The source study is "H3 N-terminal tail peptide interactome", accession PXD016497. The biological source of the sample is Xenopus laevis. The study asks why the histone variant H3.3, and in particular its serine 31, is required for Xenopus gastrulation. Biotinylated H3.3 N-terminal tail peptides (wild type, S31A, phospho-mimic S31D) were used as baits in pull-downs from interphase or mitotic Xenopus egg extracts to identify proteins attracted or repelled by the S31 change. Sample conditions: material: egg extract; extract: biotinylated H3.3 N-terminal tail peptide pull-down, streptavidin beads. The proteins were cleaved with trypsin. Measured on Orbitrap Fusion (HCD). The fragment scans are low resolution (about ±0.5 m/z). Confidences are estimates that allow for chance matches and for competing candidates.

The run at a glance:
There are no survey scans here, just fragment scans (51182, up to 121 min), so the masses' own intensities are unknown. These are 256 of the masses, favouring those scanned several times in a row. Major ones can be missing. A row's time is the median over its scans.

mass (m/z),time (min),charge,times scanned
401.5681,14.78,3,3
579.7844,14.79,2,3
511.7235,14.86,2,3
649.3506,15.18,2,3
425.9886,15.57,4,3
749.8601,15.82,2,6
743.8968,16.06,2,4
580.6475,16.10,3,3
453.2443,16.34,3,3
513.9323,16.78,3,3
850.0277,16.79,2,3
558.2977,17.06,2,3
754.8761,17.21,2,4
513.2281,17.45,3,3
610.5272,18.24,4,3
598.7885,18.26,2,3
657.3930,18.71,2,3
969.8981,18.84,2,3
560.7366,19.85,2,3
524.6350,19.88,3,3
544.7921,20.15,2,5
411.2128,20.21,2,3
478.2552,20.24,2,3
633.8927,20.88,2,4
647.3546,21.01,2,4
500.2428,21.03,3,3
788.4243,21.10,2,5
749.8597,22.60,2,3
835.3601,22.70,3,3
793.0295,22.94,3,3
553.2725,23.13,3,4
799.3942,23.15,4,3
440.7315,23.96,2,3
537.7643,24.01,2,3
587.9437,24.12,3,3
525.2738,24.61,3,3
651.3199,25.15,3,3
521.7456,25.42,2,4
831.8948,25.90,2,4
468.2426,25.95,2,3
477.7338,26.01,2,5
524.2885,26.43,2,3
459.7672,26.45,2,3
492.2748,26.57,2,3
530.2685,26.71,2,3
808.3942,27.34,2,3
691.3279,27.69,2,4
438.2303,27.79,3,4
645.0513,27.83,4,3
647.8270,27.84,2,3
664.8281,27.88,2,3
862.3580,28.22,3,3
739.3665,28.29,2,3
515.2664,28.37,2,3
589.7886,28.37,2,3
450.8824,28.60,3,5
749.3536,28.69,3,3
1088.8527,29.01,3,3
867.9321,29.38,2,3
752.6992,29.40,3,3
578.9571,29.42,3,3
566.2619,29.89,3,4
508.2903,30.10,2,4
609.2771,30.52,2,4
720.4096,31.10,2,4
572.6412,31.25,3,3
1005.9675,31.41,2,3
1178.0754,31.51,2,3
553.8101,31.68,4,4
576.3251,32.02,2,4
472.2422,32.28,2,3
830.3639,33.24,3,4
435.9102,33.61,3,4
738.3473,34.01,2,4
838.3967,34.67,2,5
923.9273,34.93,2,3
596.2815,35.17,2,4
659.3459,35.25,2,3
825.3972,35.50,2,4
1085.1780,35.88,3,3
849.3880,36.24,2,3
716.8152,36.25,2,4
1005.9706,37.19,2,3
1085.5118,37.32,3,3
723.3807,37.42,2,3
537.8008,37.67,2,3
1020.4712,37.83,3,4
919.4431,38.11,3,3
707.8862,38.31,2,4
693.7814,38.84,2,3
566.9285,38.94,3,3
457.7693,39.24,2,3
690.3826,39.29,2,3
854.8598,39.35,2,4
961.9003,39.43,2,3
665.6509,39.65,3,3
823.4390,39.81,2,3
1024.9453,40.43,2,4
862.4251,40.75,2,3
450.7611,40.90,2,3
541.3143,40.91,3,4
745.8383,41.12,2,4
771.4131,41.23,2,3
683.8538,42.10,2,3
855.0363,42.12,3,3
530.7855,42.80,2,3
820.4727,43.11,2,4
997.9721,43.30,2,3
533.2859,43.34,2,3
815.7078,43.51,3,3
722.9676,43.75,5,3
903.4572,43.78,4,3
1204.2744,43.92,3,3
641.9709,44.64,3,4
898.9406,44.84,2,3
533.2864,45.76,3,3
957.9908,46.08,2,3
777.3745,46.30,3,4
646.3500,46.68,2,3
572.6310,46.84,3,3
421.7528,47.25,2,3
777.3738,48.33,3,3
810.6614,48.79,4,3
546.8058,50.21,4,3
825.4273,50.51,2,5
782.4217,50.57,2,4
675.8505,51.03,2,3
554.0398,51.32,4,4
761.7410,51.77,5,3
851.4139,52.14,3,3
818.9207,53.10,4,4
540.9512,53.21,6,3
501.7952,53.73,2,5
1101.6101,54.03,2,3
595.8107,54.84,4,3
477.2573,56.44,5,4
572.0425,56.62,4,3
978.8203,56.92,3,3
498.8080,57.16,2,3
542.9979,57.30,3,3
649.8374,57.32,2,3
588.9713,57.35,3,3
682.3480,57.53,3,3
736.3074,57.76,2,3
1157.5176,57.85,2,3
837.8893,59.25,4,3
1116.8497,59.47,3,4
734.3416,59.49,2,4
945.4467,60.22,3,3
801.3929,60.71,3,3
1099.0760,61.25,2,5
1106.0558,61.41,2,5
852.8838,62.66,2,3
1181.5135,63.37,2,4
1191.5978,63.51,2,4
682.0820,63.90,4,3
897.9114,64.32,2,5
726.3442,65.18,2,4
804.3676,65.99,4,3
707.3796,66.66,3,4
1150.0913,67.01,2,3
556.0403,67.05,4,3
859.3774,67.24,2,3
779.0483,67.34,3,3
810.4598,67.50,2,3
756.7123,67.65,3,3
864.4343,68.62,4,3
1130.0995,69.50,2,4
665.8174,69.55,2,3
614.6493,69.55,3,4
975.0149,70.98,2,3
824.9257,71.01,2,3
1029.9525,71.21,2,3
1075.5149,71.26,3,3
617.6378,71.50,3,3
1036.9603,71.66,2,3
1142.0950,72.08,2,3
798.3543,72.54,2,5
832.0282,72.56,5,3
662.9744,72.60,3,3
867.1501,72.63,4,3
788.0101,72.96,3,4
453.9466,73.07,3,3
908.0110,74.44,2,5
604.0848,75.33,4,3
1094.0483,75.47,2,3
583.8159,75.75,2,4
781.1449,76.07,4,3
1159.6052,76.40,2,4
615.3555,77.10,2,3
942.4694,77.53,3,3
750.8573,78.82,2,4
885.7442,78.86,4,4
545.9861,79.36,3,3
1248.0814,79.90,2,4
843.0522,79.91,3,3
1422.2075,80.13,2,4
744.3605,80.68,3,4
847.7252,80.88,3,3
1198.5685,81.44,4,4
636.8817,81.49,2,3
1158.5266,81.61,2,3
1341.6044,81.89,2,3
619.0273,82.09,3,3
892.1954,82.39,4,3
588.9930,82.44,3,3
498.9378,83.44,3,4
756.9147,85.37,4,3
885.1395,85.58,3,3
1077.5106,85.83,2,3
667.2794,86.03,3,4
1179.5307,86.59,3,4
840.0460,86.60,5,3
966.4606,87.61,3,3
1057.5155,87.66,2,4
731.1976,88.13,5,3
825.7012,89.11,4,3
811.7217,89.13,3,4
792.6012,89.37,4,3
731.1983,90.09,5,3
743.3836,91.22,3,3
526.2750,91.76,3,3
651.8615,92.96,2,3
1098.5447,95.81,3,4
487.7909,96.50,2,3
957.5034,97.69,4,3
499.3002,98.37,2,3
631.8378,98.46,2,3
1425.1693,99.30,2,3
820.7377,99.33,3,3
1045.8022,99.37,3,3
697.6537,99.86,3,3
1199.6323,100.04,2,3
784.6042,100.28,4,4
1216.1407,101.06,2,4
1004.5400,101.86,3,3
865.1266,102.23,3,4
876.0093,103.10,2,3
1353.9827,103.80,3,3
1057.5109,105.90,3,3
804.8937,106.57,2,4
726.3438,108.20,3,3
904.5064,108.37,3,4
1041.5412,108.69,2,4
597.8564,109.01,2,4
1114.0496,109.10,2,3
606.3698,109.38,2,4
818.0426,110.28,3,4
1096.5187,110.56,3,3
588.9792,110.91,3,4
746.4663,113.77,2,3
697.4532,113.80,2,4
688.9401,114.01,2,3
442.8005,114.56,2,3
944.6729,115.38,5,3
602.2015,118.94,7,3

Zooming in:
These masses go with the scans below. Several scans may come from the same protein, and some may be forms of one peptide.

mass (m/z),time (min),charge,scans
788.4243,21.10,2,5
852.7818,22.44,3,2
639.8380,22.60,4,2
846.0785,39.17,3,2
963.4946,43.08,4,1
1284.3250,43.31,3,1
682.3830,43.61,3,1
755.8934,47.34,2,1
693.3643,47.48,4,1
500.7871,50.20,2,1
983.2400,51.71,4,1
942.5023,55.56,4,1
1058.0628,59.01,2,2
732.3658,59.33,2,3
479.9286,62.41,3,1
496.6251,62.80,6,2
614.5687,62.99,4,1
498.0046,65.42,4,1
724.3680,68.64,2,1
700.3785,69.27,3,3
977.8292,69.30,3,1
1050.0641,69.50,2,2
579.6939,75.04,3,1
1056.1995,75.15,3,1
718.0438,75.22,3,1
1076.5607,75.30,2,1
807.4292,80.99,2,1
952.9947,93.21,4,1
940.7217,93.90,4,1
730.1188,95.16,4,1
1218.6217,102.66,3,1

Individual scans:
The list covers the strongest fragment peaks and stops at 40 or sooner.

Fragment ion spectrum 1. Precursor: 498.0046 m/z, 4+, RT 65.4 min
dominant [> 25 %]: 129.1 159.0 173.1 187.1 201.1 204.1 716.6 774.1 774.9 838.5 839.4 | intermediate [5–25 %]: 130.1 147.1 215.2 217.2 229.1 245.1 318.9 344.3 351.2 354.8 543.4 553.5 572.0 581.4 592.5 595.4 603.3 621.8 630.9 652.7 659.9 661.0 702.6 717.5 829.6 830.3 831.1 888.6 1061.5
Candidate peptides: {"ITVEDLEKERDFYFGK": "99%"}
Matched peaks: 129.1: y1-H2O; 147.1: y1; 187.1: a2 or y2-NH3; 204.1: y2; 215.2: b2; 351.2: y3; 354.8: y8³⁺; 592.5: y14³⁺; 595.4: y9²⁺; 659.9: y10²⁺; 716.6: y11²⁺; 774.1: y12²⁺; 838.5: y13²⁺; 1061.5: y8

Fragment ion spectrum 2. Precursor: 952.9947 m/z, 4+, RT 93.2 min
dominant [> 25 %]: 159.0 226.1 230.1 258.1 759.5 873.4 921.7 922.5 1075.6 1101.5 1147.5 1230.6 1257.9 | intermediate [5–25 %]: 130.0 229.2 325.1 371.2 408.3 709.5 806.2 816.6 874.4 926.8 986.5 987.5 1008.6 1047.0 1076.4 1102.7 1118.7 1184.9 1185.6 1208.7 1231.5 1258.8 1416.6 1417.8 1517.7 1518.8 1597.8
Candidate peptides: {"WALSQSNPSALRETVVEVPQVTWEDIGGLEDVKR": "90%"}
Matched peaks: 159.0: immonium W; 230.1: a2; 258.1: b2; 371.2: b3; 759.5: y6 or y13²⁺; 816.6: y7; 873.4: y8; 874.4: y8+i; 921.7: y16²⁺; 986.5: y9; 1075.6: y29³⁺; 1101.5: y10; 1102.7: y10+i; 1185.6: y21²⁺; 1230.6: y11; 1231.5: y11+i; 1416.6: y12; 1517.7: y13

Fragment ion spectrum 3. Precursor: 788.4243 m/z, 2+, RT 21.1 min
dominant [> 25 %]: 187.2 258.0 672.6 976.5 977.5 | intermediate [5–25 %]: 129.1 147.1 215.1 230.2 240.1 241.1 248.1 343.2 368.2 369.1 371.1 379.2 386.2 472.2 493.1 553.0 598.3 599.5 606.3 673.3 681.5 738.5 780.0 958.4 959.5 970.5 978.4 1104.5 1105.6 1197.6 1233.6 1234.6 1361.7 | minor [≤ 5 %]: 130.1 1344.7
Candidate peptides: {"TLQEKPSSVLNMTK": "99%"}
Matched peaks: 129.1: y1-H2O; 147.1: y1; 187.2: a2; 215.1: b2; 230.2: y2-H2O; 248.1: y2; 343.2: b3; 379.2: y3; 472.2: b4; 493.1: y4; 553.0: y10²⁺; 599.5: b11²⁺; 606.3: y5; 681.5: y12²⁺; 958.4: y9-H2O; 970.5: b9; 976.5: y9; 977.5: y9+i; 1104.5: y10; 1105.6: y10+i; 1197.6: b11; 1233.6: y11; 1234.6: y11+i; 1344.7: y12-NH3; 1361.7: y12

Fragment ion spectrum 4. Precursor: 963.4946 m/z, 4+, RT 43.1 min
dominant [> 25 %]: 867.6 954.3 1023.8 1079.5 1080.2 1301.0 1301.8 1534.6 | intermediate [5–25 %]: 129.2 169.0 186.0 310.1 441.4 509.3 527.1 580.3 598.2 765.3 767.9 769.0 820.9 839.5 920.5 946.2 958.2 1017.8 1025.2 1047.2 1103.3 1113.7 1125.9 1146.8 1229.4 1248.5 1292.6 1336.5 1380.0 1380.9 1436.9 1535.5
Candidate peptides: {"QGQETAPAPVLSAPVLN[Deamidated]KPKKPLGSGNTDDSFAGGSEGK": "35%", "QGQETAPAPVLSAPVLNKPKKPLGSGN[Deamidated]TDDSFAGGSEGK": "30%", "QGQETAPAPVLSAPVLNKPKKPLGSGNTDDSFAGGSEGK via the M+1 peak": "10%"}
Matched peaks (first sequence): 169.0: b2-NH3; 186.0: b2; 527.1: b5-NH3; 598.2: b6-NH3; 765.3: b8-H2O; 839.5: y9; 920.5: y28³⁺; 954.3: y10; 958.2: y29³⁺; 1023.8: y31³⁺; 1025.2: y21²⁺; 1047.2: y32³⁺; 1079.5: y33³⁺; 1103.3: y34³⁺; 1125.9: b34³⁺; 1146.8: y23²⁺; 1292.6: y26-NH3²⁺ or y26-H2O²⁺; 1301.0: y26²⁺; 1336.5: y27²⁺; 1380.0: y28²⁺; 1436.9: y29²⁺; 1534.6: y31²⁺

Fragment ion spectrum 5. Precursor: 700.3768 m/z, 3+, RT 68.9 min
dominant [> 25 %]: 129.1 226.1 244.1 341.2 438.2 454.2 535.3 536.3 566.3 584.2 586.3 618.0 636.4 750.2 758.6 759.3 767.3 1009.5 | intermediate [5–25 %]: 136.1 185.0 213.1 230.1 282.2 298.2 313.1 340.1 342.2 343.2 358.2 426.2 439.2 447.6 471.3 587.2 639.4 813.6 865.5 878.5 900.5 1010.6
Candidate peptides: {"QTGAILPPSPQMEITPPPPK": "99%"}
Matched peaks: 129.1: y1-H2O; 213.1: b2-NH3; 226.1: y2-H2O; 230.1: b2; 244.1: y2; 340.1: b4-H2O; 341.2: y3; 358.2: b4; 438.2: y4; 439.2: y4+i; 454.2: b5-NH3; 471.3: b5; 535.3: y5; 566.3: b6-H2O; 584.2: b6; 618.0: y11²⁺; 636.4: y6; 758.6: y14²⁺; 865.5: b9; 878.5: y8; 1009.5: y9; 1010.6: y9+i

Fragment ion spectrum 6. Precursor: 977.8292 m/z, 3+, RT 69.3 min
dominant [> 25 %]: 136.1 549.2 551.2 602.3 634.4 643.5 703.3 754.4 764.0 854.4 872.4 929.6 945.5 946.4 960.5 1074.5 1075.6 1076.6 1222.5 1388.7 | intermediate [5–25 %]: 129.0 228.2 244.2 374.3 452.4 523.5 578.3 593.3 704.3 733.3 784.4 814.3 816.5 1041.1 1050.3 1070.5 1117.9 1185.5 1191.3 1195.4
Candidate peptides: {"KPILVSSEESNTEETNVEELTDLNLK": "99%"}
Matched peaks: 129.0: y1-H2O; 244.2: y4²⁺; 374.3: y3; 452.4: b4; 551.2: b5; 602.3: y5; 634.4: b12-H2O²⁺; 643.5: b12²⁺; 703.3: y6; 816.5: y7; 854.4: b8; 929.6: b17²⁺; 945.5: y8; 946.4: y8+i; 1070.5: b10; 1074.5: y9; 1075.6: y9+i; 1191.3: y21²⁺; 1388.7: y12

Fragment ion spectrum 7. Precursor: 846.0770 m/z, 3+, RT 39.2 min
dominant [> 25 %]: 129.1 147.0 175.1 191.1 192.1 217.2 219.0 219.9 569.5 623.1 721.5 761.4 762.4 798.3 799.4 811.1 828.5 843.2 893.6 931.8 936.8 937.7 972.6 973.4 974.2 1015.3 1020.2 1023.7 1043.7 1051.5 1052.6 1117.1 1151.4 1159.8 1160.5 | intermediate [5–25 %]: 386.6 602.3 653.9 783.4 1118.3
Candidate peptides: {"AFSEGTASTYDYDSKDRAPLTIK": "90%"}
Matched peaks: 129.1: y1-H2O; 147.0: y1; 191.1: a2; 219.0: b2; 761.4: y13²⁺; 798.3: y7; 843.2: y14²⁺; 893.6: y15²⁺; 936.8: y16²⁺; 972.6: y17²⁺; 1015.3: b10; 1051.5: y19²⁺; 1159.8: y21²⁺

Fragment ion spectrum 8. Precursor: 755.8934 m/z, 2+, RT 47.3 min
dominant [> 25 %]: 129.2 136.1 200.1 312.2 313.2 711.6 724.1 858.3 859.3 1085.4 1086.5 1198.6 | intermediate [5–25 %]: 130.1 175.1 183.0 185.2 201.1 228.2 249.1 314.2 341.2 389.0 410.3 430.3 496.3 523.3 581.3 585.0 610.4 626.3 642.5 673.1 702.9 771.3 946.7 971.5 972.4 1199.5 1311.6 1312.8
Candidate peptides: {"AQIINISWSADHR": "99%"}
Matched peaks: 175.1: y1; 183.0: b2-NH3; 200.1: b2; 312.2: y2; 523.3: b5-NH3; 771.3: y6; 858.3: y7; 859.3: y7+i; 971.5: y8; 1085.4: y9; 1198.6: y10; 1311.6: y11; 1312.8: y11+i

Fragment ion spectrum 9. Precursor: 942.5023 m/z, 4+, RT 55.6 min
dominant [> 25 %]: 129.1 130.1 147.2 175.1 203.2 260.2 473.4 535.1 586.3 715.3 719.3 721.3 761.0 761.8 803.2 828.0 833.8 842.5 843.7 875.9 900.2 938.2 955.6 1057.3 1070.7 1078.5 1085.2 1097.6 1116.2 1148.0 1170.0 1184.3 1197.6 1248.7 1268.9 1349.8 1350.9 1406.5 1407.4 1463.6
Candidate peptides: {"TTVSNKPAQGISKKPATVGN[Deamidated]GEDESAELIQQINVLK via the M+1 peak": "80%", "TTVSN[Deamidated]KPAQGISKKPATVGNGEDESAELIQQINVLK via the M+1 peak": "5%"}
Matched peaks (first sequence): 129.1: y1-H2O; 147.2: y1; 175.1: a2; 203.2: b2; 260.2: y2; 473.4: y4; 535.1: y9²⁺; 586.3: y5; 833.8: b25³⁺; 842.5: y7; 900.2: b27³⁺; 955.6: y8; 1097.6: b11; 1197.6: y10; 1268.9: y11; 1349.8: b27²⁺; 1406.5: b28²⁺

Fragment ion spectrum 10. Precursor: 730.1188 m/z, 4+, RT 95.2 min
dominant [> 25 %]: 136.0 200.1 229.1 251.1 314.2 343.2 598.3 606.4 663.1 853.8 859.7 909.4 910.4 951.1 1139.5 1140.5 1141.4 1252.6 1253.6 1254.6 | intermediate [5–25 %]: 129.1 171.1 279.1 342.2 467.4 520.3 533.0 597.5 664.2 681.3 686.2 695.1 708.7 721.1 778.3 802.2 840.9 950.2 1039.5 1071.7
Candidate peptides: {"GGNIGDGGGAADRVINQILTEMDGMSIKK": "90%"}
Matched peaks: 129.1: y1-H2O; 200.1: b5²⁺; 229.1: b3; 314.2: a4; 342.2: b4; 343.2: b9²⁺; 606.4: y5; 778.3: y7; 802.2: y23³⁺; 859.7: y25³⁺; 909.4: y8; 1139.5: y10; 1140.5: y10+i; 1252.6: y11; 1253.6: y11+i

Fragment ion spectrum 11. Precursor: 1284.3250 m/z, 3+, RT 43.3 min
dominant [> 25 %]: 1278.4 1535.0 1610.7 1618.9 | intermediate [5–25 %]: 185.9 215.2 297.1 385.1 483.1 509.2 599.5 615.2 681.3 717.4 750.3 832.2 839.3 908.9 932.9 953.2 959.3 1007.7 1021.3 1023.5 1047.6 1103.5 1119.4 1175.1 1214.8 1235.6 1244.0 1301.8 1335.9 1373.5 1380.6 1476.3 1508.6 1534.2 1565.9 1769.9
Candidate peptides: {"QGQETAPAPVLSAPVLNKPKKPLGSGNTDDSFAGGSEGK via the M+1 peak": "20%", "QGQETAPAPVLSAPVLN[Deamidated]KPKKPLGSGNTDDSFAGGSEGK": "15%", "QGQETAPAPVLSAPVLNKPKKPLGSGN[Deamidated]TDDSFAGGSEGK": "15%"}
Matched peaks (first sequence): 185.9: b2; 297.1: b3-NH3; 615.2: b6; 839.3: y9; 1023.5: y31³⁺; 1235.6: b38³⁺ or y38-H2O³⁺; 1335.9: y27²⁺; 1534.2: y31²⁺

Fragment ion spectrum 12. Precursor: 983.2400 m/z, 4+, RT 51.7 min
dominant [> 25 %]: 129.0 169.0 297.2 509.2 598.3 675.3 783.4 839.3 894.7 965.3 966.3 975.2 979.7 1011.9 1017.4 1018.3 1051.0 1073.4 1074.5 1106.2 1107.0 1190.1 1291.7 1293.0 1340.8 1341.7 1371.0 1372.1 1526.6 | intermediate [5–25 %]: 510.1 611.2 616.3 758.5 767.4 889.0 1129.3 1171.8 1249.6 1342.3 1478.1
Candidate peptides: unassigned

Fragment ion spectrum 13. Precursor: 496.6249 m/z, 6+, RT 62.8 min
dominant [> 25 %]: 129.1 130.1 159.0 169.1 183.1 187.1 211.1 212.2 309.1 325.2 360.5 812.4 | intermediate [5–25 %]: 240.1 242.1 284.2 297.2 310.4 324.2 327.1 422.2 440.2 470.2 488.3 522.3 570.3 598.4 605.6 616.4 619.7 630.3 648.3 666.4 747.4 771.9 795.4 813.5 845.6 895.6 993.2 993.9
Candidate peptides: {"AASIPVPLIKPVVFTGKDVTEPVKGFHK": "90%"}
Matched peaks: 129.1: y1-H2O; 284.2: y2; 325.2: b4-H2O; 422.2: b5-H2O; 440.2: b5; 470.2: y4-H2O; 488.3: y4; 598.4: y5-H2O; 616.4: y5; 630.3: y17³⁺; 771.9: y14²⁺; 795.4: y7-NH3; 812.4: y7; 845.6: y15²⁺; 993.2: y18²⁺

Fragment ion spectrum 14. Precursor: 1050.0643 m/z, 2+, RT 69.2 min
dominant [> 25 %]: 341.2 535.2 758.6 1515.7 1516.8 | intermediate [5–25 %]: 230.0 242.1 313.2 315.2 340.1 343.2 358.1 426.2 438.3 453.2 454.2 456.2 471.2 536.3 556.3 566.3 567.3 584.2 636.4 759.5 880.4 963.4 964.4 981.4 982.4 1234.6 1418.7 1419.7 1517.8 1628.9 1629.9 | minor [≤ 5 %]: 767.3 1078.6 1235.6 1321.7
The same neutral mass as scan 5, at another charge and at about the same time. Shared peaks include that scan's b4, b5, b6, y3, y4, y5, y6 and y14²⁺.
Candidate peptides: {"QTGAILPPSPQMEITPPPPK": "99%"}
Matched peaks: 230.0: b2; 340.1: b4-H2O; 341.2: y3; 358.1: b4; 438.3: y4; 453.2: b5-H2O; 454.2: b5-NH3; 471.2: b5; 535.2: y5; 536.3: y5+i; 556.3: a6; 566.3: b6-H2O; 584.2: b6; 636.4: y6; 758.6: y14²⁺; 1234.6: y11; 1235.6: y11+i; 1321.7: y12; 1418.7: y13; 1419.7: y13+i; 1515.7: y14; 1516.8: y14+i; 1628.9: y15; 1629.9: y15+i

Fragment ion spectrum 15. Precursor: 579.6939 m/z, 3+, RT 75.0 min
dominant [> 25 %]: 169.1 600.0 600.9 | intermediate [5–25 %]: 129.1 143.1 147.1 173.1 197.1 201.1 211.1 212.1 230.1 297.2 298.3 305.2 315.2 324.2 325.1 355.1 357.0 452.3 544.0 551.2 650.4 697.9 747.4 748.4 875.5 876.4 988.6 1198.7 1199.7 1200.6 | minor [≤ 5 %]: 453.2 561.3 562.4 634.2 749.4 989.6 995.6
Candidate peptides: {"AASIPVPLIKPVVFTGK": "99%"}
Matched peaks: 129.1: y1-H2O; 143.1: b2; 147.1: y1; 230.1: b3; 305.2: y3; 315.2: a4; 452.3: y4; 551.2: y5; 600.0: y11²⁺; 650.4: y6; 697.9: y13²⁺; 747.4: y7; 748.4: y7+i; 875.5: y8; 988.6: y9; 989.6: y9+i; 1198.7: y11

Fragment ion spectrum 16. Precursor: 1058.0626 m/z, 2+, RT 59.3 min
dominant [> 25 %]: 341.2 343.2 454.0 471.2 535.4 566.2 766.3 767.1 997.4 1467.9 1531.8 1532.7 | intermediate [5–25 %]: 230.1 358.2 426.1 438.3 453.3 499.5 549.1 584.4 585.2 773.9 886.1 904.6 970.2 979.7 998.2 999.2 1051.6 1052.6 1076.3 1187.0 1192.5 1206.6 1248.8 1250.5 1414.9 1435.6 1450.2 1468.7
Relative to scan 14, the neutral mass is about 16.00 Da heavier. Recurring here: that scan's b2, b4, b5, b6, y3, y4 and y5. Moved by the same mass, divided by the ion's charge: scan 14's y11 to 1250.5, y14 to 1531.8, y14²⁺ to 766.3.
Candidate peptides: {"QTGAILPPSPQM[Oxidation]EITPPPPK": "90%"}
Matched peaks: 230.1: b2; 341.2: y3; 358.2: b4; 438.3: y4; 453.3: b5-H2O; 471.2: b5; 535.4: y5; 566.2: b6-H2O; 584.4: b6; 766.3: y14²⁺; 1250.5: y11; 1531.8: y14; 1532.7: y14+i

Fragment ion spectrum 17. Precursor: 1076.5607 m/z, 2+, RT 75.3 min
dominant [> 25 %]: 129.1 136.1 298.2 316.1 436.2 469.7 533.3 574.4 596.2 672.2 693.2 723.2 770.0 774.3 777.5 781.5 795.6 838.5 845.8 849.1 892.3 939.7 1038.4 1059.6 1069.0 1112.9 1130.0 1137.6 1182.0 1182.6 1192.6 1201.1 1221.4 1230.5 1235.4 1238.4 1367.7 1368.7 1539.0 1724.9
Candidate peptides: {"LSDIGEGITEVTVKDWYVK": "90%"}
Matched peaks: 129.1: y1-H2O; 136.1: immonium Y; 298.2: b3-H2O; 316.1: b3; 672.2: b7; 693.2: y5-NH3; 838.5: y6; 1038.4: y8; 1137.6: y9; 1367.7: y11

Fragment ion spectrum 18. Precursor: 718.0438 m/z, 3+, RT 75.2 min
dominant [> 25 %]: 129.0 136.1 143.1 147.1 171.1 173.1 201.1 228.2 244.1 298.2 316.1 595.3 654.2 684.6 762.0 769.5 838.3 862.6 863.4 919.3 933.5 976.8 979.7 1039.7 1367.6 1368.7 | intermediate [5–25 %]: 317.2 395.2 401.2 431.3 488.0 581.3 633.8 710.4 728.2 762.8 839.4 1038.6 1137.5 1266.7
The same neutral mass as scan 17, at another charge and at about the same time. Recurring here: that scan's b3, y6, y8, y9 and y11.
Candidate peptides: {"LSDIGEGITEVTVKDWYVK": "99%"}
Matched peaks: 129.0: y1-H2O; 136.1: immonium Y; 147.1: y1; 173.1: a2; 201.1: b2; 228.2: y2-H2O; 298.2: b3-H2O or y4²⁺; 316.1: b3; 401.2: a4; 595.3: y4; 633.8: y10²⁺; 654.2: b7-H2O; 684.6: y11²⁺; 710.4: y5; 769.5: y13²⁺; 838.3: y6; 862.6: y15²⁺; 919.3: y16²⁺ or y7-H2O; 976.8: y17²⁺; 1038.6: y8; 1137.5: y9; 1266.7: y10; 1367.6: y11; 1368.7: y11+i

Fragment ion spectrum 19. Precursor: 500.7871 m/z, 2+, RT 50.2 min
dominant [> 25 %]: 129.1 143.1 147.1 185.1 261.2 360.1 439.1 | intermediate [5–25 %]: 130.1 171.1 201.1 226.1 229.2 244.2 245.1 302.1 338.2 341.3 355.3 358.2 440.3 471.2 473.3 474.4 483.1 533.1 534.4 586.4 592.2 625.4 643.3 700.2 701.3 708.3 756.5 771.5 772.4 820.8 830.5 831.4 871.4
Candidate peptides: {"GIEDIIVNK": "99%"}
Matched peaks: 129.1: y1-H2O; 143.1: a2; 147.1: y1; 171.1: b2; 261.2: y2; 360.1: y3; 473.3: y4; 586.4: y5; 701.3: y6; 830.5: y7; 831.4: y7+i

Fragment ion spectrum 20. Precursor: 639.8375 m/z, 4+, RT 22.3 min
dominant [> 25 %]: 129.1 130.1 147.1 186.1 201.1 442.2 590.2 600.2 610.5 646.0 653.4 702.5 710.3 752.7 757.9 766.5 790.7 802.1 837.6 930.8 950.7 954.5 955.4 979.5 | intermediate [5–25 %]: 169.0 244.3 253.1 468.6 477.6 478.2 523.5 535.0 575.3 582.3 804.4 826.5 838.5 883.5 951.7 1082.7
Candidate peptides: {"LSHDFPGEAAQIAHQKPRPTVEK": "99%"}
Matched peaks: 129.1: y1-H2O; 147.1: y1; 201.1: b2; 442.2: b8²⁺; 477.6: b9²⁺ or y8²⁺; 535.0: y14³⁺ or b15³⁺; 582.3: b5-H2O; 600.2: b5; 610.5: y10²⁺; 646.0: y11²⁺; 653.4: y18³⁺; 702.5: y12²⁺; 766.5: y13²⁺; 802.1: y14²⁺ or b15²⁺; 804.4: b22³⁺; 826.5: y7; 837.6: y15²⁺; 883.5: b8; 930.8: y17²⁺; 954.5: y8 or b9; 979.5: y18²⁺; 1082.7: y9

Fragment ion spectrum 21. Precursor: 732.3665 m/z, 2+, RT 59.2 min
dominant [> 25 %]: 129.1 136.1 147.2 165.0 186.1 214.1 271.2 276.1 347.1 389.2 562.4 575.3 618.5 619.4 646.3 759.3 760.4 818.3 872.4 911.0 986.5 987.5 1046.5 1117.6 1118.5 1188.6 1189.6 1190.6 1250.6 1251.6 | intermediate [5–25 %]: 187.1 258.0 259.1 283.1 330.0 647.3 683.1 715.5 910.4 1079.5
Candidate peptides: {"M[Oxidation]QAMNILAGELEK": "99%"}
Matched peaks: 129.1: y1-H2O; 147.2: y1; 258.0: b2-H2O; 259.1: y2-NH3 or b2-NH3; 276.1: y2; 330.0: b3-NH3; 347.1: b3; 389.2: y3; 575.3: y5; 646.3: y6; 647.3: y6+i; 759.3: y7; 818.3: b7; 872.4: y8; 986.5: y9; 987.5: y9+i; 1117.6: y10; 1118.5: y10+i; 1188.6: y11

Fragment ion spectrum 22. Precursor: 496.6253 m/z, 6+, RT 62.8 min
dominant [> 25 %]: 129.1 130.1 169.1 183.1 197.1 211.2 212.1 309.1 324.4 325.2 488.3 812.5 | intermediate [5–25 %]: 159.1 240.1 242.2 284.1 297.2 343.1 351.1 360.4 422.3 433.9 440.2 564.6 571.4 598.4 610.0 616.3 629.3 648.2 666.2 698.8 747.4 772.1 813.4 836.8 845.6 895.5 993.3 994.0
The same precursor as scan 13 and at about the same time. Recurring here: scan 13's b5, y2, y4, y5, y7, y14²⁺, y15²⁺ and y18²⁺.
Candidate peptides: {"AASIPVPLIKPVVFTGKDVTEPVKGFHK": "90%"}
Matched peaks: 129.1: y1-H2O; 284.1: y2; 325.2: b4-H2O; 343.1: b4; 440.2: b5; 488.3: y4; 571.4: y10²⁺; 598.4: y5-H2O; 616.3: y5; 772.1: y14²⁺; 812.5: y7; 845.6: y15²⁺; 993.3: y18²⁺

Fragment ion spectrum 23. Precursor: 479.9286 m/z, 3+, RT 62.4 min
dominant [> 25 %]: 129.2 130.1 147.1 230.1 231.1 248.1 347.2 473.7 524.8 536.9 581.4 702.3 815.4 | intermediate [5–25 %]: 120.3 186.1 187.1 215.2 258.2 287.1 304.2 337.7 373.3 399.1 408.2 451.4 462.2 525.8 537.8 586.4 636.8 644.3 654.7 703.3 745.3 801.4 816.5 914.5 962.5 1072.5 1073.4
Candidate peptides: no confident match

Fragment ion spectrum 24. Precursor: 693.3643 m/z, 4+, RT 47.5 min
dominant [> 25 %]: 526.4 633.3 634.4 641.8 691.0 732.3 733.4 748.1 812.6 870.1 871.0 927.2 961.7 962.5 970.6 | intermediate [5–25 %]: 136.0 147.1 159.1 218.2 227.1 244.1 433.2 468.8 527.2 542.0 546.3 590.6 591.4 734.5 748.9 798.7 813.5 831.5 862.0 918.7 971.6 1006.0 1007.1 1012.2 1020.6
Candidate peptides: {"SRPNRLIVDESINEDNSVVSLSQAK": "99%"}
Matched peaks: 147.1: y1; 218.2: y2; 227.1: b2-NH3; 244.1: b2; 433.2: y4; 468.8: b8²⁺; 526.4: b9²⁺; 542.0: b14³⁺; 546.3: y5; 633.3: y6; 634.4: b11²⁺; 691.0: b12²⁺; 732.3: y7; 733.4: y7+i; 748.1: b13²⁺; 812.6: b14²⁺; 831.5: y8; 870.1: b15²⁺; 927.2: b16²⁺; 961.7: b17-H2O²⁺; 970.6: b17²⁺

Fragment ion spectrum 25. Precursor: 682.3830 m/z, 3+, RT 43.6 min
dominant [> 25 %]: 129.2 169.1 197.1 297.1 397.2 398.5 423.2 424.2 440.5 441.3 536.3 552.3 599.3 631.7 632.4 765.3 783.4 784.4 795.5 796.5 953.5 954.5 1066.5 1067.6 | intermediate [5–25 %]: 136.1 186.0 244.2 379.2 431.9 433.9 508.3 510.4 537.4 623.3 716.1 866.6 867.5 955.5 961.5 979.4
Candidate peptides: {"QGQETAPAPVLSAPVLNKPK": "90%"}
Matched peaks: 129.2: y1-H2O; 186.0: b2; 244.2: y2; 297.1: b3-NH3; 398.5: y7²⁺; 433.9: y8²⁺; 599.3: y5; 631.7: y12²⁺; 716.1: y14²⁺; 765.3: b8-H2O; 783.4: b8; 795.5: y7; 796.5: y7+i; 866.6: y8; 953.5: y9; 954.5: y9+i; 961.5: b10-H2O; 979.4: b10; 1066.5: y10; 1067.6: y10+i

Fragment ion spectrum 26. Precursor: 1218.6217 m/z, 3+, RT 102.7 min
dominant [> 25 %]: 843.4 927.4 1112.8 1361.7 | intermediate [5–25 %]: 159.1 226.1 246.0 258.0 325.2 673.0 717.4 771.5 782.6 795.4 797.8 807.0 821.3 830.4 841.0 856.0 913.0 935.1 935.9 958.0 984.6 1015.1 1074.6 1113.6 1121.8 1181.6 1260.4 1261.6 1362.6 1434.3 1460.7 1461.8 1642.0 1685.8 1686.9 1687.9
Candidate peptides: {"WALSQSNPSALRETVVEVPQVTWEDIGGLEDVK via the M+1 peak": "90%"}
Matched peaks: 159.1: immonium W; 246.0: y2; 258.0: b2; 717.4: y7; 771.5: b14²⁺; 821.3: b15²⁺; 830.4: y8; 843.4: y15²⁺; 927.4: y9-H2O; 935.1: b17²⁺; 984.6: b18²⁺; 1074.6: y10; 1260.4: y11; 1261.6: y11+i; 1361.7: y12; 1362.6: y12+i; 1460.7: y13; 1461.8: y13+i; 1642.0: y30²⁺; 1685.8: y15; 1686.9: y15+i

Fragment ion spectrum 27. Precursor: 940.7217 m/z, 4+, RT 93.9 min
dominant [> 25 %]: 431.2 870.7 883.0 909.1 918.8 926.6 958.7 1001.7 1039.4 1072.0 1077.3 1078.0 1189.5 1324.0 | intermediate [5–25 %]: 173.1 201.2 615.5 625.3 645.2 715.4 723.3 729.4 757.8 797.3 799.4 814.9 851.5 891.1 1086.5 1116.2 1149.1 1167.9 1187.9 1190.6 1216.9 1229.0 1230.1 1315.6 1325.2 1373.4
Candidate peptides: {"LSDDVDLEQVANETHGHVGADLAALCSEAALQAIRK": "90%"}
Matched peaks: 173.1: a2; 201.2: b2; 431.2: b4; 615.5: y5; 645.2: b6; 799.4: y7; 870.7: y8; 883.0: y26³⁺; 958.7: y28³⁺; 1001.7: y29³⁺; 1039.4: y30³⁺; 1078.0: y31³⁺; 1086.5: y10; 1116.2: y22²⁺; 1149.1: y33³⁺; 1189.5: y11; 1190.6: y11+i; 1324.0: y26²⁺; 1373.4: y27²⁺

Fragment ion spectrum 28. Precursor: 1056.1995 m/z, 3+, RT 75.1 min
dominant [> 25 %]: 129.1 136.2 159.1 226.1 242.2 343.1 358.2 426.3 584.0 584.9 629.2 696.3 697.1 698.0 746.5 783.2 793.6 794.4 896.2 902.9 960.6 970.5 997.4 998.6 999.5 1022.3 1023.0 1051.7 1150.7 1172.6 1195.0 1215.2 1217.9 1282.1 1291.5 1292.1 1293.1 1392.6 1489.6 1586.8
Candidate peptides: no peptide assigned

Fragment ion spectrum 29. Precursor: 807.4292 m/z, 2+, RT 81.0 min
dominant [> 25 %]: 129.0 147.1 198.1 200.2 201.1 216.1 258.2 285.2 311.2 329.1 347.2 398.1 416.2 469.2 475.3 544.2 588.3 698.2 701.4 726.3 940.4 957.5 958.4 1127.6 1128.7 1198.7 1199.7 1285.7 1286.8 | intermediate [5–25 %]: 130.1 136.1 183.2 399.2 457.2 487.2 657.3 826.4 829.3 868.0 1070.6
Candidate peptides: {"[Acetyl]-ASQSAGIQQLLQAEK": "99%"}
Matched peaks: 129.0: y1-H2O; 147.1: y1; 201.1: b2; 258.2: y2-H2O; 329.1: b3; 347.2: y3; 398.1: b4-H2O; 416.2: b4; 457.2: y4-H2O; 469.2: b5-H2O; 475.3: y4; 487.2: b5; 544.2: b6; 588.3: y5; 657.3: b7; 701.4: y6; 829.3: y7; 940.4: y8-NH3; 957.5: y8; 958.4: y8+i; 1070.6: y9; 1127.6: y10; 1128.7: y10+i; 1198.7: y11; 1199.7: y11+i; 1285.7: y12; 1286.8: y12+i

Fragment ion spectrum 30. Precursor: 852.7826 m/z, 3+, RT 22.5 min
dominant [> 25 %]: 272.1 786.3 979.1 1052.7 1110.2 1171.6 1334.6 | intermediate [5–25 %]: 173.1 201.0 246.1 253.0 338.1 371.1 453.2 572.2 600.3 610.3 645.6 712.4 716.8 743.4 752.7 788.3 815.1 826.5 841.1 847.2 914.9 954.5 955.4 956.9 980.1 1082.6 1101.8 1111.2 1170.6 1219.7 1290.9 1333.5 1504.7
Same neutral mass as scan 20, in a different charge state and at about the same time. The peaks in common include that scan's b2, b5, y7, y9, y11²⁺ and y18²⁺.
Candidate peptides: {"LSHDFPGEAAQIAHQKPRPTVEK": "90%"}
Matched peaks: 173.1: a2; 201.0: b2; 338.1: b3; 453.2: b4; 600.3: b5; 610.3: y10²⁺ or b17³⁺; 645.6: y11²⁺; 712.4: y6-NH3; 786.3: y21³⁺; 815.1: y22³⁺; 826.5: y7; 847.2: parent-H2O³⁺; 914.9: b17²⁺; 954.5: y8 or b9; 979.1: y18²⁺; 1052.7: y19²⁺; 1082.6: y9; 1110.2: y20²⁺; 1219.7: y10; 1290.9: y11

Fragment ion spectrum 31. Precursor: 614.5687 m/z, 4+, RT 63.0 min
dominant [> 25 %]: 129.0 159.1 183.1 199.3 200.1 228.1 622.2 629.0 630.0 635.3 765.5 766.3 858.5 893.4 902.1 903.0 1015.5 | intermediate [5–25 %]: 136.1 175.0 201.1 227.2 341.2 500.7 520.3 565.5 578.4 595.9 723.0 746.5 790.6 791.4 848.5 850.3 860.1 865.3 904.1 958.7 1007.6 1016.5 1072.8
Candidate peptides: {"AQIINISWSADHRIIDGATMSR": "99%"}
Matched peaks: 159.1: immonium W; 175.0: y1; 200.1: b2; 565.5: y5; 622.2: y6; 629.0: y11²⁺; 635.3: b6-H2O; 765.5: y14²⁺; 850.3: y8; 858.5: y15²⁺; 860.1: b15²⁺; 902.1: y16²⁺; 958.7: y17²⁺; 1015.5: y18²⁺

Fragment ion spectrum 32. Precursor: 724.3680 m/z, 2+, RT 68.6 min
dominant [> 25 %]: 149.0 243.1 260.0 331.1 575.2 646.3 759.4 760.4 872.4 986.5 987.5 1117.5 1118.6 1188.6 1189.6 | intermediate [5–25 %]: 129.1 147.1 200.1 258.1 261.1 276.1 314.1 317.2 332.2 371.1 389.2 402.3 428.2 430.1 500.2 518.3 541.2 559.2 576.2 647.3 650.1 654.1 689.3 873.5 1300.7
Relative to scan 21, this peptide measures about 16.00 Da lighter. Recurring here: scan 21's y3, y5, y6, y7, y8, y9, y10 and y11. Moved by the same mass: scan 21's b3 to 331.1.
Candidate peptides: {"MQAMNILAGELEK": "99%"}
Matched peaks: 129.1: y1-H2O; 147.1: y1; 243.1: b2-NH3; 258.1: y2-H2O; 260.0: b2; 276.1: y2; 314.1: b3-NH3; 331.1: b3; 371.1: y3-H2O or y7-H2O²⁺; 389.2: y3; 500.2: y4-H2O; 518.3: y4; 559.2: b5-NH3; 575.2: y5; 576.2: b5; 646.3: y6; 647.3: y6+i; 689.3: b6; 759.4: y7; 760.4: y7+i; 872.4: y8; 986.5: y9; 987.5: y9+i; 1117.5: y10; 1118.6: y10+i; 1188.6: y11; 1189.6: y11+i

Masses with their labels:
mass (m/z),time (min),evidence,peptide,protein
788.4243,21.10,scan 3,TLQEKPSSVLNMTK,dapl1.L (or a close relative)
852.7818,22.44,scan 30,LSHDFPGEAAQIAHQKPRPTVEK,dapl1.L (or a close relative)
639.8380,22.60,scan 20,LSHDFPGEAAQIAHQKPRPTVEK,dapl1.L (or a close relative)
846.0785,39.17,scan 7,AFSEGTASTYDYDSKDRAPLTIK,vps13c.L
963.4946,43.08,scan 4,QGQETAPAPVLSAPVLN[Deamidated]KPKKPLGSGNTDDSFAGGSEGK (only a guess),"mapre1.S, if the peptide is right"
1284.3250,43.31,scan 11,QGQETAPAPVLSAPVLNKPKKPLGSGNTDDSFAGGSEGK via the M+1 peak (only a guess),"mapre1.S, if the peptide is right"
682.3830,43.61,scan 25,QGQETAPAPVLSAPVLNKPK,mapre1.S
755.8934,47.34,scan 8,AQIINISWSADHR,dbt.L
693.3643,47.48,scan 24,SRPNRLIVDESINEDNSVVSLSQAK,a variant or close relative of vcp
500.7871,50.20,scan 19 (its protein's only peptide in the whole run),GIEDIIVNK,crnkl1.S (rests on one peptide)
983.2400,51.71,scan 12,unknown,-
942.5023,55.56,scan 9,TTVSNKPAQGISKKPATVGN[Deamidated]GEDESAELIQQINVLK via the M+1 peak (uncertain),a variant or close relative of mapre1.S
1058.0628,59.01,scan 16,QTGAILPPSPQM[Oxidation]EITPPPPK,dbt.L
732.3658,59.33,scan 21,M[Oxidation]QAMNILAGELEK,dapl1.L (or a close relative)
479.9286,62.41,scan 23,unknown,-
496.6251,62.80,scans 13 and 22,AASIPVPLIKPVVFTGKDVTEPVKGFHK,a variant or close relative of dbt.L
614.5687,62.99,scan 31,AQIINISWSADHRIIDGATMSR,dbt.L
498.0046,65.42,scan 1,ITVEDLEKERDFYFGK,mapre1.S
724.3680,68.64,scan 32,MQAMNILAGELEK,dapl1.L (or a close relative)
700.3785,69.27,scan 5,QTGAILPPSPQMEITPPPPK,dbt.L
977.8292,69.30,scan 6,KPILVSSEESNTEETNVEELTDLNLK,vps13c.L
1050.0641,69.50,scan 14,QTGAILPPSPQMEITPPPPK,dbt.L
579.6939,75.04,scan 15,AASIPVPLIKPVVFTGK,a variant or close relative of dbt.L
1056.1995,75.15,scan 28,unknown,-
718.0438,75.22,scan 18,LSDIGEGITEVTVKDWYVK,dbt.L
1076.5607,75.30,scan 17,LSDIGEGITEVTVKDWYVK,dbt.L
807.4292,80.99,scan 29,[Acetyl]-ASQSAGIQQLLQAEK,atp6v1g1.L
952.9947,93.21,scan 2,WALSQSNPSALRETVVEVPQVTWEDIGGLEDVKR,vcp
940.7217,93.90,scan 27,LSDDVDLEQVANETHGHVGADLAALCSEAALQAIRK,vcp
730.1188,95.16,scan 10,GGNIGDGGGAADRVINQILTEMDGMSIKK,vcp
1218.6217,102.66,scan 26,WALSQSNPSALRETVVEVPQVTWEDIGGLEDVK via the M+1 peak,vcp

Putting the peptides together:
- Scans 1, 9 and 25: 3 peptides of Microtubule-associated protein RP/EB family member 1 (mapre1.S, Q8UW77) or of its close relatives. Scans 4 and 11 may belong here too.
- Scans 2, 10, 24, 26 and 27: 5 peptides of Transitional endoplasmic reticulum ATPase (vcp, P23787) or of its close relatives.
- Scans 3, 20, 21, 30 and 32: 3 peptides of Death-associated protein-like 1.L (dapl1.L, A3KMT2). These scans cover residues 48-97 of its 113 residues. Each could also come from a close relative.
- Scans 5, 8, 13, 14, 15, 16, 17, 18, 22 and 31: 6 peptides of Dihydrolipoamide acetyltransferase component of pyruvate dehydrogenase complex (dbt.L, Q642P5) or of its close relatives.
- Scans 6 and 7: 2 peptides of Vacuolar protein sorting-associated protein 13C isoform X1 (vps13c.L, A0A8J1MMF3). These scans cover residues 900-925 and 2419-2441 of its 3768 residues.